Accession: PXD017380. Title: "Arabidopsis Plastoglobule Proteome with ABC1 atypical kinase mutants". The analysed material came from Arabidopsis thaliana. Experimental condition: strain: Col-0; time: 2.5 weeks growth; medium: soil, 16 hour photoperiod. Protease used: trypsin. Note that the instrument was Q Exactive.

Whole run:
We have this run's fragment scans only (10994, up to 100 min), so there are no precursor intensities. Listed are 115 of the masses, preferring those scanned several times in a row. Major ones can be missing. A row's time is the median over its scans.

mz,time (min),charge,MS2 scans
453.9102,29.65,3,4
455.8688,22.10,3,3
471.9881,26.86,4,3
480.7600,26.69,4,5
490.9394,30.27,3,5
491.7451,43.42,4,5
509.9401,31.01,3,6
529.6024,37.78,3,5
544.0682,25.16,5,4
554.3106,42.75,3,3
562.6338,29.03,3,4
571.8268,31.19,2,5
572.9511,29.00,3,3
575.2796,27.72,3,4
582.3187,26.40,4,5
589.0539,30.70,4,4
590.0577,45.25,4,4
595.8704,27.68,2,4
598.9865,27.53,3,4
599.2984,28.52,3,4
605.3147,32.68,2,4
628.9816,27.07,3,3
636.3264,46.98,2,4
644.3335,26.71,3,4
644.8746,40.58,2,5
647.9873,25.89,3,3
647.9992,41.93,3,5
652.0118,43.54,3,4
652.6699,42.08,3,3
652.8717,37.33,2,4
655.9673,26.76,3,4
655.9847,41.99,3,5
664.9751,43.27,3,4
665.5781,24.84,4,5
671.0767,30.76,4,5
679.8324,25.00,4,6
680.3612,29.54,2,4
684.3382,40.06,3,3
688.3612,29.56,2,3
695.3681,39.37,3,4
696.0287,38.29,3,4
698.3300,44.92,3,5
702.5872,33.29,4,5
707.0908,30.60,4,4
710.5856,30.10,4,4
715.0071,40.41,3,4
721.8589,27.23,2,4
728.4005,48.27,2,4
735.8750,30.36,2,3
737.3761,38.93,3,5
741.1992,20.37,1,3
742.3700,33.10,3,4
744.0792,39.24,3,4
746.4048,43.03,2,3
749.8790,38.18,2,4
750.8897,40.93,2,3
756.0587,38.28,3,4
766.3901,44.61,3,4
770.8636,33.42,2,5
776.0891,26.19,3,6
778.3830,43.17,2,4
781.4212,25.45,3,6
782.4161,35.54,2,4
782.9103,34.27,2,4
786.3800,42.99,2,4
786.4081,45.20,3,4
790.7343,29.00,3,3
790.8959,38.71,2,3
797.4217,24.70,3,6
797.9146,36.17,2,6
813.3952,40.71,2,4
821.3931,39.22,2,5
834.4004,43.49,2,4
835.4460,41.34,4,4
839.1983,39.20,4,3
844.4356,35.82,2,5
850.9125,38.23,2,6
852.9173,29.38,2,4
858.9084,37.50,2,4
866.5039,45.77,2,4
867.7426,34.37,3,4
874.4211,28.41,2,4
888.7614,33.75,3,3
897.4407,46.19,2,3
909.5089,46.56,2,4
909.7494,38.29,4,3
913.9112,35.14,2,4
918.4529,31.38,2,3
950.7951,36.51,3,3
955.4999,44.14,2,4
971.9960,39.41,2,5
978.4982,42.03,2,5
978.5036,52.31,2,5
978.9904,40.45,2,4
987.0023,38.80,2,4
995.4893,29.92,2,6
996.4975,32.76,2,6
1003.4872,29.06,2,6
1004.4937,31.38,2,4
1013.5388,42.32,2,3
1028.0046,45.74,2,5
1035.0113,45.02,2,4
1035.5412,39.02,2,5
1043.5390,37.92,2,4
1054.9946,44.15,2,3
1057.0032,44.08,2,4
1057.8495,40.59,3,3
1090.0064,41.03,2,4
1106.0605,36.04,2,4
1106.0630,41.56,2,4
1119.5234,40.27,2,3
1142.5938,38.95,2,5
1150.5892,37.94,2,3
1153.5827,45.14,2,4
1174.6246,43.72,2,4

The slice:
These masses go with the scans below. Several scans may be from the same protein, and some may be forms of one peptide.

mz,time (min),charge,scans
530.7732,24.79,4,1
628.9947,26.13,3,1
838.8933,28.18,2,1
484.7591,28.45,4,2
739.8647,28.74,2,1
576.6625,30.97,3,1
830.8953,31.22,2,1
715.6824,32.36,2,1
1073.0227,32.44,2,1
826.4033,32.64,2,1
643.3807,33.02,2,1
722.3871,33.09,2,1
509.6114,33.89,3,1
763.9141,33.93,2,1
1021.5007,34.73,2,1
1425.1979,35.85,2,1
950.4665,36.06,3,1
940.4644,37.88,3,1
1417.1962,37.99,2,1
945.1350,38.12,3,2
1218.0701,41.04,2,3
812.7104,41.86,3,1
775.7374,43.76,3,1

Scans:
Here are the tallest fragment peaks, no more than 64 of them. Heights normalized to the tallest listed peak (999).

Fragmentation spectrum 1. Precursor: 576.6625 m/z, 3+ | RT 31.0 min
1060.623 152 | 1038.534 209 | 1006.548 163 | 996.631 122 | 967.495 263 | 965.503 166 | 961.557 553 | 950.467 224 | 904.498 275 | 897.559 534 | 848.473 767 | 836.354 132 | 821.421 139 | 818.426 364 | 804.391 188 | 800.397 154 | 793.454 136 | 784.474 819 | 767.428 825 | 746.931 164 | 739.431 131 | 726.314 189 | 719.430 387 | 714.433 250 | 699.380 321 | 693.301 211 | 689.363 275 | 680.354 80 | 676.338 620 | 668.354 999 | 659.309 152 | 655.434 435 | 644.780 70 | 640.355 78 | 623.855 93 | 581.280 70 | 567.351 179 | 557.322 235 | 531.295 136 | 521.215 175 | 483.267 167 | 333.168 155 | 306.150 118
Peak labels:
- y6, 719.43
- y7, 848.47
- y8, 961.56
- y9, 1060.62
- b4, 483.27
- b6, 668.35
- b7, 767.43
- y6-CH4SO, 655.43
- y7-CH4SO, 784.47
- y8-CH4SO, 897.56
- y9-CH4SO, 996.63
- a7, 739.43
Best hit: HVVFGQVIEGM[Oxidation]KLVR, 90%
Source protein: Peptidyl-prolyl cis-trans isomerase CYP20-3, chloroplastic (CYP20-3, P34791)

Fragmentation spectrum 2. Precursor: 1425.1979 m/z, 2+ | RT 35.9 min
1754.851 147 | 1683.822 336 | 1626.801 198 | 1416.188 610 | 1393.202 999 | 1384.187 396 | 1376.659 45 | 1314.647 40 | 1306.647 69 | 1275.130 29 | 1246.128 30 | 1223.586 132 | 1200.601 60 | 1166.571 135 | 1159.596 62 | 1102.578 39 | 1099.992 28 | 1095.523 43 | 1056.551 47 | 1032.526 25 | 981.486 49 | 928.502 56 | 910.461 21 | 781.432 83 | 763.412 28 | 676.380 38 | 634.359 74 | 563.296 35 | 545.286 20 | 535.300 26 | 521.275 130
Peak labels:
- y4, 521.28
- y5, 634.36
- y6, 781.43
- y7, 928.50
- y8, 1056.55
- y10, 1200.60
- y11, 1314.65
- y14, 1626.80
- y15, 1683.82
- y16, 1754.85
- b6, 563.30
- b7, 676.38
- b8, 763.41
- b9, 910.46
- b10, 981.49
- b11, 1095.52
- b12, 1166.57
- b13, 1223.59
- b6-H2O, 545.29
- b13-CH4SO, 1159.60
- b22-NH3 2+, 1099.99
- a6, 535.30
- p-CH4SO 2+, 1393.20
- p-H2O 2+, 1416.19
Best hit: HTGPGILSM[Oxidation]ANAGPNTNGSQFFIC[Propionamide]TVK, 70%; or anything else, 30%
Source protein: Peptidyl-prolyl cis-trans isomerase CYP20-3, chloroplastic (CYP20-3, P34791), if the peptide is right

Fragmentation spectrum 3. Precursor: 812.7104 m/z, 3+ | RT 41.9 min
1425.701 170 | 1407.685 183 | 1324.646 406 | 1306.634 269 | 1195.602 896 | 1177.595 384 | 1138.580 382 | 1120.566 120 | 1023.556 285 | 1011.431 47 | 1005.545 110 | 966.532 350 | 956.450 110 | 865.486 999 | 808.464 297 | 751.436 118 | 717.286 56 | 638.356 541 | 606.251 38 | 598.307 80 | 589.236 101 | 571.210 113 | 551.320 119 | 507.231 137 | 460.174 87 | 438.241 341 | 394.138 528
Peak labels:
- y4, 438.24
- y5, 551.32
- y6, 638.36
- y7, 751.44
- y8, 808.46
- y9, 865.49
- y10, 966.53
- y11, 1023.56
- y12, 1138.58
- y13, 1195.60
- y13 2+, 598.31
- y14, 1324.65
- y15, 1425.70
- b4, 507.23
- b9, 1011.43
- y11-H2O, 1005.55
- y12-H2O, 1120.57
- y13-H2O, 1177.60
- y14-H2O, 1306.63
- y15-H2O, 1407.69
- y20-H2O 2+, 956.45
Best hit: DFMIQGGDFTEGN[Deamidated]GTGGISIYGAK, 98%
Source protein: Peptidyl-prolyl cis-trans isomerase CYP20-3, chloroplastic (CYP20-3, P34791)

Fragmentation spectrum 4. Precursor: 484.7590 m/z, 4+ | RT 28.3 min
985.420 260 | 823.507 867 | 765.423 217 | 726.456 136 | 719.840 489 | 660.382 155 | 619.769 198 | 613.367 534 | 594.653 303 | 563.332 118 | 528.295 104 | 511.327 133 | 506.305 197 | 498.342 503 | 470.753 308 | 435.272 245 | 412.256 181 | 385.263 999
Peak labels:
- y3, 385.26
- y4, 498.34
- y5, 613.37
- y6, 726.46
- y7, 823.51
- y7 2+, 412.26
- y13 2+, 765.42
- y15 3+, 594.65
- b9, 985.42
- b13 2+, 719.84
Best hit: GPDHPH[Oxidation]EAQKPLDLPIR, 25%; or GPDHP[Oxidation]HEAQKPLDLPIR, 20%; or GPDH[Oxidation]PHEAQKPLDLPIR, 15%; or GP[Oxidation]DHPHEAQKPLDLPIR, 10%; or anything else, 30%
Source protein: Large ribosomal subunit protein uL13c (RPL13, Q9SYL9), if the peptide is right

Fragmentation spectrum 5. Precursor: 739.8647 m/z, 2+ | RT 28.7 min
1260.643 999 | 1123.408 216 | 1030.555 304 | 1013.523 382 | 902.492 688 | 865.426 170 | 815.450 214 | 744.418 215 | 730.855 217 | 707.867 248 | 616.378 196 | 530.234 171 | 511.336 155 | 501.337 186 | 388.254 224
Peak labels:
- y3, 388.25
- y4, 501.34
- y5, 616.38
- y6, 744.42
- y7, 815.45
- y8, 902.49
- y9, 1030.56
- y11, 1260.64
- y9-NH3, 1013.52
- p-H2O 2+, 730.86
Best hit: AM[Oxidation]TEQSAQDLLQK, 99%
Source protein: Pterin-4-alpha-carbinolamine dehydratase 2, mitochondrial (PDL2, Q6QJ72)

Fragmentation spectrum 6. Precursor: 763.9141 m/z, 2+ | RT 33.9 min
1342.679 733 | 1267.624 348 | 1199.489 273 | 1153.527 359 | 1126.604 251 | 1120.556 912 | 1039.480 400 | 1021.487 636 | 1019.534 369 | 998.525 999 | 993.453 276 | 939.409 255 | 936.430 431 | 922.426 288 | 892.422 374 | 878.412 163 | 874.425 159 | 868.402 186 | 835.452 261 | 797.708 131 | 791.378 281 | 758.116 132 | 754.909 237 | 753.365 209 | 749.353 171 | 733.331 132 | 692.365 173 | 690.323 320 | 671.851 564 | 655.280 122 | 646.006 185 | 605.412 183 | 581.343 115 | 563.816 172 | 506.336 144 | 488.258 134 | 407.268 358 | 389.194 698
Peak labels:
- y3, 407.27
- y4, 506.34
- y5, 605.41
- y7, 835.45
- y8, 998.53
- y9, 1126.60
- y9 2+, 563.82
- y11, 1342.68
- y11 2+, 671.85
- b6, 692.37
- b8, 922.43
- b9, 1021.49
- b10, 1120.56
- b11, 1267.62
- p-H2O 2+, 754.91
Best hit: ALSEKYDDVVFLK, 99%
Source protein: Thioredoxin F1, chloroplastic (At3g02730, Q9XFH8)

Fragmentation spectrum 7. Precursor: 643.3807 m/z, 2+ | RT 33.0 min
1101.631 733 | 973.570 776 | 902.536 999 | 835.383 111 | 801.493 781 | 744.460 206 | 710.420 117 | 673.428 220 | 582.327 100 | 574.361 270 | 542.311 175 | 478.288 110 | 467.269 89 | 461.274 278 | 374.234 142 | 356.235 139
Peak labels:
- y5, 461.27
- y6, 574.36
- y7, 673.43
- y8, 744.46
- y9, 801.49
- y10, 902.54
- y11, 973.57
- y13, 1101.63
- y11-H2O 2+, 478.29
- y13-H2O 2+, 542.31
- b6-H2O, 467.27
Best hit: LAGAATGAVLSAVGK, 99%
Source protein: Outer envelope pore protein 16-1, chloroplastic (OEP161, Q9ZV24)

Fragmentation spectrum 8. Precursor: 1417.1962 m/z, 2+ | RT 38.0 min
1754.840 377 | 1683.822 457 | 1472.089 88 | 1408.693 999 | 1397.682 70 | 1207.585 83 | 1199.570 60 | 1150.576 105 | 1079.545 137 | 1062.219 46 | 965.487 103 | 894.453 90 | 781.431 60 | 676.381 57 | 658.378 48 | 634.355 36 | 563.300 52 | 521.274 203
Peak labels:
- y4, 521.27
- y5, 634.36
- y6, 781.43
- y15, 1683.82
- y16, 1754.84
- b6, 563.30
- b7, 676.38
- b9, 894.45
- b10, 965.49
- b11, 1079.55
- b12, 1150.58
- b13, 1207.59
- y12-H2O, 1397.68
- b7-H2O, 658.38
- p-NH3 2+, 1408.69
Best hit: HTGPGILSMANAGPNTNGSQFFIC[Propionamide]TVK, 40%; or anything else, 60%
Source protein: Peptidyl-prolyl cis-trans isomerase CYP20-3, chloroplastic (CYP20-3, P34791), if the peptide is right

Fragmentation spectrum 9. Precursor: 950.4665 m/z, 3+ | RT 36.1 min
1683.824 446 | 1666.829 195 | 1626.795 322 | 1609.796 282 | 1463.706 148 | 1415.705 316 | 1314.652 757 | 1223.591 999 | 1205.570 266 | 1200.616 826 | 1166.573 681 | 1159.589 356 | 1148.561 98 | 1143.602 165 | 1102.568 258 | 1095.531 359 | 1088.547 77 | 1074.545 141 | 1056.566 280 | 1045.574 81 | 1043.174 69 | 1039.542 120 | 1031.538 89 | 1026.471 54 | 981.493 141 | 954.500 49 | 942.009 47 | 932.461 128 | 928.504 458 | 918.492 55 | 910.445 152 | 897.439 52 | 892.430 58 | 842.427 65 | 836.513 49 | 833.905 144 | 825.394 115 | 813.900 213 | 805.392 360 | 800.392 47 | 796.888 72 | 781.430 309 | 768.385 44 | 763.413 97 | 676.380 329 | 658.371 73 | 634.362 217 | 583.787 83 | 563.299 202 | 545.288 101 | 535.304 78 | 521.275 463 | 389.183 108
Peak labels:
- y4, 521.28
- y5, 634.36
- y6, 781.43
- y7, 928.50
- y8, 1056.57
- y9, 1143.60
- y10, 1200.62
- y11, 1314.65
- y12, 1415.71
- y14, 1626.80
- y14 2+, 813.90
- y15, 1683.82
- y15 2+, 842.43
- b6, 563.30
- b7, 676.38
- b8, 763.41
- b9, 910.45
- b10, 981.49
- b11, 1095.53
- b12, 1166.57
- b12 2+, 583.79
- b13, 1223.59
- b16 2+, 768.39
- b17 2+, 825.39
- y8-NH3, 1039.54
- y14-NH3, 1609.80
- y14-NH3 2+, 805.39
- y15-NH3, 1666.83
- y15-NH3 2+, 833.91
- b6-H2O, 545.29
- b7-H2O, 658.37
- b9-H2O, 892.43
- b11-CH4SO, 1031.54
- b12-CH4SO, 1102.57
- b12-H2O, 1148.56
- b13-CH4SO, 1159.59
- b13-H2O, 1205.57
- b21-NH3 2+, 1026.47
- a6, 535.30
Best hit: HTGPGILSM[Oxidation]ANAGPNTNGSQFFIC[Propionamide]TVK, 70%; or anything else, 30%
Source protein: Peptidyl-prolyl cis-trans isomerase CYP20-3, chloroplastic (CYP20-3, P34791), if the peptide is right

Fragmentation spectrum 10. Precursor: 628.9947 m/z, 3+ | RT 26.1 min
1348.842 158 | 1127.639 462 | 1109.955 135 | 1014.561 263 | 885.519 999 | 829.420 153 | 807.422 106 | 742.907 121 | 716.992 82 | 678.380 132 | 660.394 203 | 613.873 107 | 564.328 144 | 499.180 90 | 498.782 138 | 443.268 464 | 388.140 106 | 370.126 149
Peak labels:
- y6, 660.39
- y8, 885.52
- y8 2+, 443.27
- y9, 1014.56
- y10, 1127.64
- y10 2+, 564.33
- y12 2+, 678.38
- y13 2+, 742.91
- y14 2+, 807.42
- y9-H2O 2+, 498.78
Best hit: AAEEEEVIEPQAKVTNK, 90%
Source protein: Peptidyl-prolyl cis-trans isomerase CYP20-3, chloroplastic (CYP20-3, P34791)

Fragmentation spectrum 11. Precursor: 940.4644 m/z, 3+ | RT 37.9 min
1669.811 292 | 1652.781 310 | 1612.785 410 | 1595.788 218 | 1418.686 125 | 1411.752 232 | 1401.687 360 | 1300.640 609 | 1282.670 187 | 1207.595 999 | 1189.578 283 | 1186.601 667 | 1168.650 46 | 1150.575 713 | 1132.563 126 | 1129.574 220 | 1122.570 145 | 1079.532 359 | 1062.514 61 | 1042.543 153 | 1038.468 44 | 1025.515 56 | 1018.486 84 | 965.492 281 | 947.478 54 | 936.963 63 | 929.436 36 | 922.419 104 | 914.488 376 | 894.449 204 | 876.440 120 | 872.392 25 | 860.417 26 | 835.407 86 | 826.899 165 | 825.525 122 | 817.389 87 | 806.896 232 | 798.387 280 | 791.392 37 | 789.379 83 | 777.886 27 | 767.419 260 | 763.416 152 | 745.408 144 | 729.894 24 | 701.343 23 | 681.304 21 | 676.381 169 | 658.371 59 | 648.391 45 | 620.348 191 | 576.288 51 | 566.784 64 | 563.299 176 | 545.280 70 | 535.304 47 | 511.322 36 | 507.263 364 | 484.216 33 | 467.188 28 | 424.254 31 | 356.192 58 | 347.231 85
Peak labels:
- y3, 347.23
- y4, 507.26
- y5, 620.35
- y6, 767.42
- y7, 914.49
- y8, 1042.54
- y9, 1129.57
- y10, 1186.60
- y11, 1300.64
- y12, 1401.69
- y12 2+, 701.34
- y14, 1612.79
- y14 2+, 806.90
- y15, 1669.81
- y15 2+, 835.41
- b6, 563.30
- b7, 676.38
- b8, 763.42
- b9, 894.45
- b10, 965.49
- b11, 1079.53
- b12, 1150.58
- b13, 1207.60
- b15, 1418.69
- b17 2+, 817.39
- y8-NH3, 1025.52
- y14-NH3 2+, 798.39
- y15-NH3, 1652.78
- y15-NH3 2+, 826.90
- b6-H2O, 545.28
- b7-H2O, 658.37
- b8-H2O, 745.41
- b9-H2O, 876.44
- b10-H2O, 947.48
- b11-NH3, 1062.51
- b12-H2O, 1132.56
- b12-H2O 2+, 566.78
- b13-H2O, 1189.58
- b21-NH3 2+, 1018.49
- a6, 535.30
- a12, 1122.57
- int. PNTNG, 484.22
Best hit: HTGPGILSMANAGPNTNGSQFFIC[Carbamidomethyl]TVK, 99%
Source protein: Peptidyl-prolyl cis-trans isomerase CYP20-3, chloroplastic (CYP20-3, P34791)

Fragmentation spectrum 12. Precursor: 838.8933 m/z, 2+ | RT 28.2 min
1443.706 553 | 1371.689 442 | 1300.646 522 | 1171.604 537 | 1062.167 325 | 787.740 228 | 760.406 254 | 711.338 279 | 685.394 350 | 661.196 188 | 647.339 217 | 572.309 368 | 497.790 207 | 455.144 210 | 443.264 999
Peak labels:
- y4, 443.26
- y5, 572.31
- y6, 685.39
- y10, 1171.60
- y11, 1300.65
- y12, 1371.69
Best hit: SM[Oxidation]AAEEEEVIEPQAK, 90%
Source protein: Peptidyl-prolyl cis-trans isomerase CYP20-3, chloroplastic (CYP20-3, P34791)

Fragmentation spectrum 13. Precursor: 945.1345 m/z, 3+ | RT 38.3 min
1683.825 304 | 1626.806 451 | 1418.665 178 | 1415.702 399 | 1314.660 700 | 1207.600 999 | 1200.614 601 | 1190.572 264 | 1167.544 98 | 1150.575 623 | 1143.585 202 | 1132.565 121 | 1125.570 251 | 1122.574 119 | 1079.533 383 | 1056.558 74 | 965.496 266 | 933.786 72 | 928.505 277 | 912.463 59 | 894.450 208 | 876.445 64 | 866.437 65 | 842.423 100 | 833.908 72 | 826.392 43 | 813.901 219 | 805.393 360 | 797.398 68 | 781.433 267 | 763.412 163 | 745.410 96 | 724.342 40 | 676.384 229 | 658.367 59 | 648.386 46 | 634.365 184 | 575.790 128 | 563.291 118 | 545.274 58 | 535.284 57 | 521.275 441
Compared with scan 11, this peptide measures about 14.01 Da heavier. The peaks in common include that scan's b7, b8, b9, b10, b11, b12, b13 and b15. Shifted by that mass: that scan's y4 to 521.28, y5 to 634.37, y6 to 781.43, y7 to 928.51, y8 to 1056.56.
Peak labels:
- y4, 521.28
- y5, 634.37
- y6, 781.43
- y7, 928.51
- y8, 1056.56
- y9, 1143.59
- y10, 1200.61
- y11, 1314.66
- y12, 1415.70
- y14, 1626.81
- y14 2+, 813.90
- y15, 1683.83
- y15 2+, 842.42
- b6, 563.29
- b7, 676.38
- b8, 763.41
- b9, 894.45
- b10, 965.50
- b11, 1079.53
- b12, 1150.58
- b12 2+, 575.79
- b13, 1207.60
- b15, 1418.67
- y9-H2O, 1125.57
- y14-NH3 2+, 805.39
- y15-NH3 2+, 833.91
- b6-H2O, 545.27
- b7-H2O, 658.37
- b8-H2O, 745.41
- b9-H2O, 876.45
- b12-H2O, 1132.57
- b13-NH3, 1190.57
- a7, 648.39
- a12, 1122.57
Best hit: HTGPGILSMANAGPNTNGSQFFIC[Propionamide]TVK, 70%; or anything else, 30%
Source protein: Peptidyl-prolyl cis-trans isomerase CYP20-3, chloroplastic (CYP20-3, P34791), if the peptide is right

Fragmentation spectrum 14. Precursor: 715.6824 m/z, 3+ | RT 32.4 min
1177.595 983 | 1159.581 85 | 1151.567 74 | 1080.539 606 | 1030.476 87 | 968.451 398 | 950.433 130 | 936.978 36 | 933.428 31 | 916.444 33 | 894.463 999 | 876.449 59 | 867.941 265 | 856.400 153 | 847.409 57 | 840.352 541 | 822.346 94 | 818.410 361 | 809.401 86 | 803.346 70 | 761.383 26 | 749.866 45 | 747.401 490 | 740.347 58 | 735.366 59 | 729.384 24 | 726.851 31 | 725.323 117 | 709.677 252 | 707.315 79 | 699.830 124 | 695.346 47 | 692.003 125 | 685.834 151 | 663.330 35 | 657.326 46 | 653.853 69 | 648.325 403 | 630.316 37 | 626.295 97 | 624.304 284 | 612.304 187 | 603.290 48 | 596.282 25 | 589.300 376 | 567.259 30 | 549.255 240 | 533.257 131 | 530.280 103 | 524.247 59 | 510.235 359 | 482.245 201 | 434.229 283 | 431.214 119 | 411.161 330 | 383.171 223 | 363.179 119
Peak labels:
- y4, 434.23
- y5, 549.26
- y6, 648.33
- y7, 747.40
- y8, 894.46
- y9, 1080.54
- y10, 1177.60
- y10 2+, 589.30
- y13 2+, 761.38
- y14 2+, 818.41
- y15 2+, 867.94
- y18 3+, 692.00
- b4, 411.16
- b5, 510.24
- b7, 725.32
- b8, 840.35
- b9, 968.45
- b10 2+, 533.26
- b11 2+, 626.30
- b12 2+, 699.83
- y6-H2O, 630.32
- y7-H2O, 729.38
- y8-H2O, 876.45
- y10-H2O, 1159.58
- y14-H2O 2+, 809.40
- b7-H2O, 707.32
- b8-H2O, 822.35
- b9-H2O, 950.43
- b10-H2O 2+, 524.25
- b15-H2O 2+, 847.41
- a4, 383.17
- p-H2O 3+, 709.68
- int. PWF, 431.21
- int. PWFV, 530.28
Best hit: ASDHVNTDKPWFVVDATDK, 99%
Source protein: Large ribosomal subunit protein uL13c (RPL13, Q9SYL9)

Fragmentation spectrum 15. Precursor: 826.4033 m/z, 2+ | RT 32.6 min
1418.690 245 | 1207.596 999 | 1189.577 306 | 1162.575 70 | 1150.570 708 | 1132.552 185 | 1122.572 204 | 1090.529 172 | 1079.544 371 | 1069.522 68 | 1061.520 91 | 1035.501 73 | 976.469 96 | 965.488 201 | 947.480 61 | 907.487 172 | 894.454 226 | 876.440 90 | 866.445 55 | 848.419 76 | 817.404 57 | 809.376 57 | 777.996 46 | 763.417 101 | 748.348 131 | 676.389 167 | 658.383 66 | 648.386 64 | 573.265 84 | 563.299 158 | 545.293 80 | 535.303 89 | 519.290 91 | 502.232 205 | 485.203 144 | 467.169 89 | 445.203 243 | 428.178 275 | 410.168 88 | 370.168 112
Compared with scan 11, the neutral mass is about 1167.58 Da lighter. The peaks in common include that scan's b7, b8, b9, b10, b11, b12, b13 and b15. Shifted by that mass: scan 11's y14 to 445.20 (y4 here), y15 to 502.23 (y5 here).
Peak labels:
- y4, 445.20
- y5, 502.23
- y6, 573.27
- b6, 563.30
- b7, 676.39
- b8, 763.42
- b9, 894.45
- b10, 965.49
- b11, 1079.54
- b12, 1150.57
- b13, 1207.60
- b15, 1418.69
- y4-NH3, 428.18
- y5-NH3, 485.20
- b6-H2O, 545.29
- b7-H2O, 658.38
- b9-H2O, 876.44
- b10-H2O, 947.48
- b11-H2O, 1061.52
- b12-H2O, 1132.55
- b13-H2O, 1189.58
- a6, 535.30
- a7, 648.39
- a12, 1122.57
- p-H2O 2+, 817.40
Best hit: HTGPGILSMANAGPNTN, 99%
Source protein: Peptidyl-prolyl cis-trans isomerase CYP20-3, chloroplastic (CYP20-3, P34791)

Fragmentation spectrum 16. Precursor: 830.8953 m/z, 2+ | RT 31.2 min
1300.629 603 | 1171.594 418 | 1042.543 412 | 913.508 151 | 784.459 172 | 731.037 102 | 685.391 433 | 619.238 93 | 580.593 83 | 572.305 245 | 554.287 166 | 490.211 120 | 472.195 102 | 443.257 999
Against scan 12, this peptide measures about 16.00 Da lighter. The peaks in common include that scan's y4, y5, y6, y10 and y11.
Peak labels:
- y4, 443.26
- y5, 572.31
- y6, 685.39
- y7, 784.46
- y8, 913.51
- y9, 1042.54
- y10, 1171.59
- y11, 1300.63
- b6, 619.24
- y5-H2O, 554.29
- b5-H2O, 472.20
Best hit: SMAAEEEEVIEPQAK, 99%
Source protein: Peptidyl-prolyl cis-trans isomerase CYP20-3, chloroplastic (CYP20-3, P34791)

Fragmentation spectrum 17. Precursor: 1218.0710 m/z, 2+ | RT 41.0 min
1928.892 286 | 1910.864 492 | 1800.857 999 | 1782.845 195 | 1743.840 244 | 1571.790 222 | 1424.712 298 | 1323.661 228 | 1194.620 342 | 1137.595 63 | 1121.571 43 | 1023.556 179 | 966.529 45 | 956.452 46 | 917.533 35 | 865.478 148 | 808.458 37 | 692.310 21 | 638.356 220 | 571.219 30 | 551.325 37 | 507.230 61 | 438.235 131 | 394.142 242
Against scan 3, the neutral mass is about 0.98 Da lighter. Recurring here: that scan's b4, y4, y5, y6, y8, y9, y10 and y11. Moved by the same mass: scan 3's y12 to 1137.60, y13 to 1194.62, y14 to 1323.66, y15 to 1424.71.
Peak labels:
- y4, 438.24
- y5, 551.33
- y6, 638.36
- y8, 808.46
- y9, 865.48
- y10, 966.53
- y11, 1023.56
- y12, 1137.60
- y13, 1194.62
- y14, 1323.66
- y15, 1424.71
- y16, 1571.79
- y18, 1743.84
- y19, 1800.86
- y20, 1928.89
- b3, 394.14
- b4, 507.23
- b6, 692.31
- y19-H2O, 1782.85
- y20-H2O, 1910.86
- y20-NH3 2+, 956.45
Best hit: DFMIQGGDFTEGNGTGGISIYGAK, 99%
Source protein: Peptidyl-prolyl cis-trans isomerase CYP20-3, chloroplastic (CYP20-3, P34791)

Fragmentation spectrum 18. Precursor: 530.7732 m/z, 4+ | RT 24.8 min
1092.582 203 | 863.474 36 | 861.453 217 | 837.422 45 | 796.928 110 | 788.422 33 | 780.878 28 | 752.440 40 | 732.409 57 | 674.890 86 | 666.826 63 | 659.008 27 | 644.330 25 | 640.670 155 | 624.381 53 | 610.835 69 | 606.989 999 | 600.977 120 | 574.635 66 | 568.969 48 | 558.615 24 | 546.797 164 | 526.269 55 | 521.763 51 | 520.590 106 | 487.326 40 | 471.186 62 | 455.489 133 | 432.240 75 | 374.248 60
Peak labels:
- y4, 487.33
- y5, 624.38
- y7, 752.44
- y10, 1092.58
- y10 2+, 546.80
- y11 2+, 610.84
- y12 2+, 674.89
- y13 2+, 732.41
- y14 2+, 796.93
- y15 2+, 861.45
- y15 3+, 574.64
- y16 3+, 606.99
- y16 4+, 455.49
- y17 3+, 640.67
- y8-NH3, 863.47
- y8-NH3 2+, 432.24
- y14-NH3 2+, 788.42
- p-H2O 4+, 526.27
Best hit: [Acetyl]-SATPEEDKKPDQGAHINLK, 99%
Source protein: Small ubiquitin-related modifier 2 (SUMO2, Q9FLP6)

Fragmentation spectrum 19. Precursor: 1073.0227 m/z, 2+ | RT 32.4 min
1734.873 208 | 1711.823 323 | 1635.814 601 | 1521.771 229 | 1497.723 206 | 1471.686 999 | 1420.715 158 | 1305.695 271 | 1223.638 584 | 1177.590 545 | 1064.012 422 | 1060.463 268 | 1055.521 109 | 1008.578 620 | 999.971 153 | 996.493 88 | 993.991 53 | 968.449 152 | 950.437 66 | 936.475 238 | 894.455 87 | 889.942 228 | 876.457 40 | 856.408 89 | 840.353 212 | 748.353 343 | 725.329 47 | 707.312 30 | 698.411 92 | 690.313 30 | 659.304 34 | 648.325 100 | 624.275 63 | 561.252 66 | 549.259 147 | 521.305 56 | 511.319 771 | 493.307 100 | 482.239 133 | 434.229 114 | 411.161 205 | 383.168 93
The same neutral mass as scan 14, in a different charge state and at about the same time. Shared peaks include scan 14's b7, b8, b9, y4, y5, y6, y8 and y10.
Peak labels:
- y4, 434.23
- y5, 549.26
- y6, 648.33
- y8, 894.46
- y10, 1177.59
- y11, 1305.70
- y12, 1420.72
- y13, 1521.77
- y14, 1635.81
- y15, 1734.87
- y16 2+, 936.48
- y17 2+, 993.99
- b4, 411.16
- b6, 624.28
- b7, 725.33
- b8, 840.35
- b9, 968.45
- b13, 1497.72
- b15, 1711.82
- b15 2+, 856.41
- b18 2+, 999.97
- y8-H2O, 876.46
- b7-H2O, 707.31
- b9-H2O, 950.44
- a4, 383.17
- p-H2O 2+, 1064.01
Best hit: ASDHVNTDKPWFVVDATDK, 99%
Source protein: Large ribosomal subunit protein uL13c (RPL13, Q9SYL9)

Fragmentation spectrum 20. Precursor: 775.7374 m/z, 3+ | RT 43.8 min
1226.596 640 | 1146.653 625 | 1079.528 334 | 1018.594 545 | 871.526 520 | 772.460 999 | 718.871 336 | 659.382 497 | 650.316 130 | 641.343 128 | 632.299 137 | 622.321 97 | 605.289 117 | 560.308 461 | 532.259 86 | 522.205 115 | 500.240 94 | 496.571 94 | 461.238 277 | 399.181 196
Peak labels:
- y4, 461.24
- y5, 560.31
- y6, 659.38
- y7, 772.46
- y8, 871.53
- y9, 1018.59
- y11, 1146.65
- b6, 650.32
- b6-H2O, 632.30
- a6, 622.32
Best hit: NLASYTPSVDMGAFVIVVNAEK, 90%
Source protein: Large ribosomal subunit protein uL13c (RPL13, Q9SYL9)

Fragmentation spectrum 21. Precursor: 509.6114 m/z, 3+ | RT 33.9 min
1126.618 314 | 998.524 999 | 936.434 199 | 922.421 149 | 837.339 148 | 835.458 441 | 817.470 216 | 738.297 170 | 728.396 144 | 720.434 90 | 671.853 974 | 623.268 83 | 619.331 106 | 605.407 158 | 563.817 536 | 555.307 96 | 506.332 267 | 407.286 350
The same neutral mass as scan 6, at another charge and at about the same time. Recurring here: scan 6's b8, y4, y5, y7, y8, y9, y9 2+ and y11 2+.
Peak labels:
- y4, 506.33
- y5, 605.41
- y6, 720.43
- y7, 835.46
- y8, 998.52
- y9, 1126.62
- y9 2+, 563.82
- y11 2+, 671.85
- y12 2+, 728.40
- b8, 922.42
- y9-NH3 2+, 555.31
- y10-H2O 2+, 619.33
Best hit: ALSEKYDDVVFLK, 99%
Source protein: Thioredoxin F1, chloroplastic (At3g02730, Q9XFH8)

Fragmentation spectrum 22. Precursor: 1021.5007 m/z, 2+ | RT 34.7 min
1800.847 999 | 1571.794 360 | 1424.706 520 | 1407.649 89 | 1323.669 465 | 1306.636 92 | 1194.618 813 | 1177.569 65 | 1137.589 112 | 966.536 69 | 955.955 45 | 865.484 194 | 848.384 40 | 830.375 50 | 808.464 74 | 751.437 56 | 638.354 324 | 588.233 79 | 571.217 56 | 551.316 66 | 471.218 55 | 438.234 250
Against scan 17, this peptide measures about 393.14 Da lighter. Recurring here: scan 17's y9, y10, y12, y13, y14, y15, y16 and y19.
Peak labels:
- y4, 438.23
- y5, 551.32
- y6, 638.35
- y7, 751.44
- y8, 808.46
- y9, 865.48
- y10, 966.54
- y12, 1137.59
- y13, 1194.62
- y14, 1323.67
- y15, 1424.71
- y16, 1571.79
- y19, 1800.85
- b5, 471.22
- b8, 848.38
- y13-NH3, 1177.57
- y14-NH3, 1306.64
- y20-H2O 2+, 955.96
- b8-H2O, 830.38
Best hit: IQGGDFTEGNGTGGISIYGAK, 99%
Source protein: Peptidyl-prolyl cis-trans isomerase CYP20-3, chloroplastic (CYP20-3, P34791)

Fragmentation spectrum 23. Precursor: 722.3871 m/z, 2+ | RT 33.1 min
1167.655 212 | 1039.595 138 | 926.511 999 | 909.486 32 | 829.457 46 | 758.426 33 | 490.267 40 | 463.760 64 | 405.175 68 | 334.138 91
Peak labels:
- y6, 758.43
- y7, 829.46
- y8, 926.51
- y8 2+, 463.76
- y9, 1039.60
- y11, 1167.66
- b3, 334.14
- b4, 405.18
- y8-NH3, 909.49
Best hit: FEGALPANQLVER, 99%
Source protein: Thioredoxin Y2, chloroplastic (At1g43560, Q8L7S9)

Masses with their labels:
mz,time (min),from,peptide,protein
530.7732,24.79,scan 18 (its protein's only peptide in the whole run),[Acetyl]-SATPEEDKKPDQGAHINLK,SUMO2 (rests on one peptide)
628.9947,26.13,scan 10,AAEEEEVIEPQAKVTNK,CYP20-3
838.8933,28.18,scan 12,SM[Oxidation]AAEEEEVIEPQAK,CYP20-3
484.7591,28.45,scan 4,GPDHPH[Oxidation]EAQKPLDLPIR (only a guess),"RPL13, if the peptide is right"
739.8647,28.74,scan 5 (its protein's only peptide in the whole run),AM[Oxidation]TEQSAQDLLQK,PDL2 (rests on one peptide)
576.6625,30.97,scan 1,HVVFGQVIEGM[Oxidation]KLVR,CYP20-3
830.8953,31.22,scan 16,SMAAEEEEVIEPQAK,CYP20-3
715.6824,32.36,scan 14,ASDHVNTDKPWFVVDATDK,RPL13
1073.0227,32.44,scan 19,ASDHVNTDKPWFVVDATDK,RPL13
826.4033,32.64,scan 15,HTGPGILSMANAGPNTN,CYP20-3
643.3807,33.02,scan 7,LAGAATGAVLSAVGK,OEP161
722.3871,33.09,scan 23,FEGALPANQLVER,At1g43560
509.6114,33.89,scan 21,ALSEKYDDVVFLK,At3g02730
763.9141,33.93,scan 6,ALSEKYDDVVFLK,At3g02730
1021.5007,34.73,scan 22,IQGGDFTEGNGTGGISIYGAK,CYP20-3
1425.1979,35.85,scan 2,HTGPGILSM[Oxidation]ANAGPNTNGSQFFIC[Propionamide]TVK (uncertain),"CYP20-3, if the peptide is right"
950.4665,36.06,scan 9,HTGPGILSM[Oxidation]ANAGPNTNGSQFFIC[Propionamide]TVK (uncertain),"CYP20-3, if the peptide is right"
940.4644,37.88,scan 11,HTGPGILSMANAGPNTNGSQFFIC[Carbamidomethyl]TVK,CYP20-3
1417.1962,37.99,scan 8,HTGPGILSMANAGPNTNGSQFFIC[Propionamide]TVK (only a guess),"CYP20-3, if the peptide is right"
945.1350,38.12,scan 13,HTGPGILSMANAGPNTNGSQFFIC[Propionamide]TVK (uncertain),"CYP20-3, if the peptide is right"
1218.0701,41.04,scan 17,DFMIQGGDFTEGNGTGGISIYGAK,CYP20-3
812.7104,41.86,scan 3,DFMIQGGDFTEGN[Deamidated]GTGGISIYGAK,CYP20-3
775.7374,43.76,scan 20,NLASYTPSVDMGAFVIVVNAEK,RPL13

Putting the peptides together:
- Scans 1, 3, 10, 11, 12, 15, 16, 17 and 22: 7 peptides of Peptidyl-prolyl cis-trans isomerase CYP20-3, chloroplastic (CYP20-3, P34791). These scans cover residues 78-96, 150-173, 183-209 and 217-231 of its 260 residues. Scans 2, 8, 9 and 13 may belong here too.
- Scans 14, 19 and 20: 2 peptides of Large ribosomal subunit protein uL13c (RPL13, Q9SYL9). These scans cover residues 95-113 and 130-151 of its 241 residues. Scan 4 may belong here too.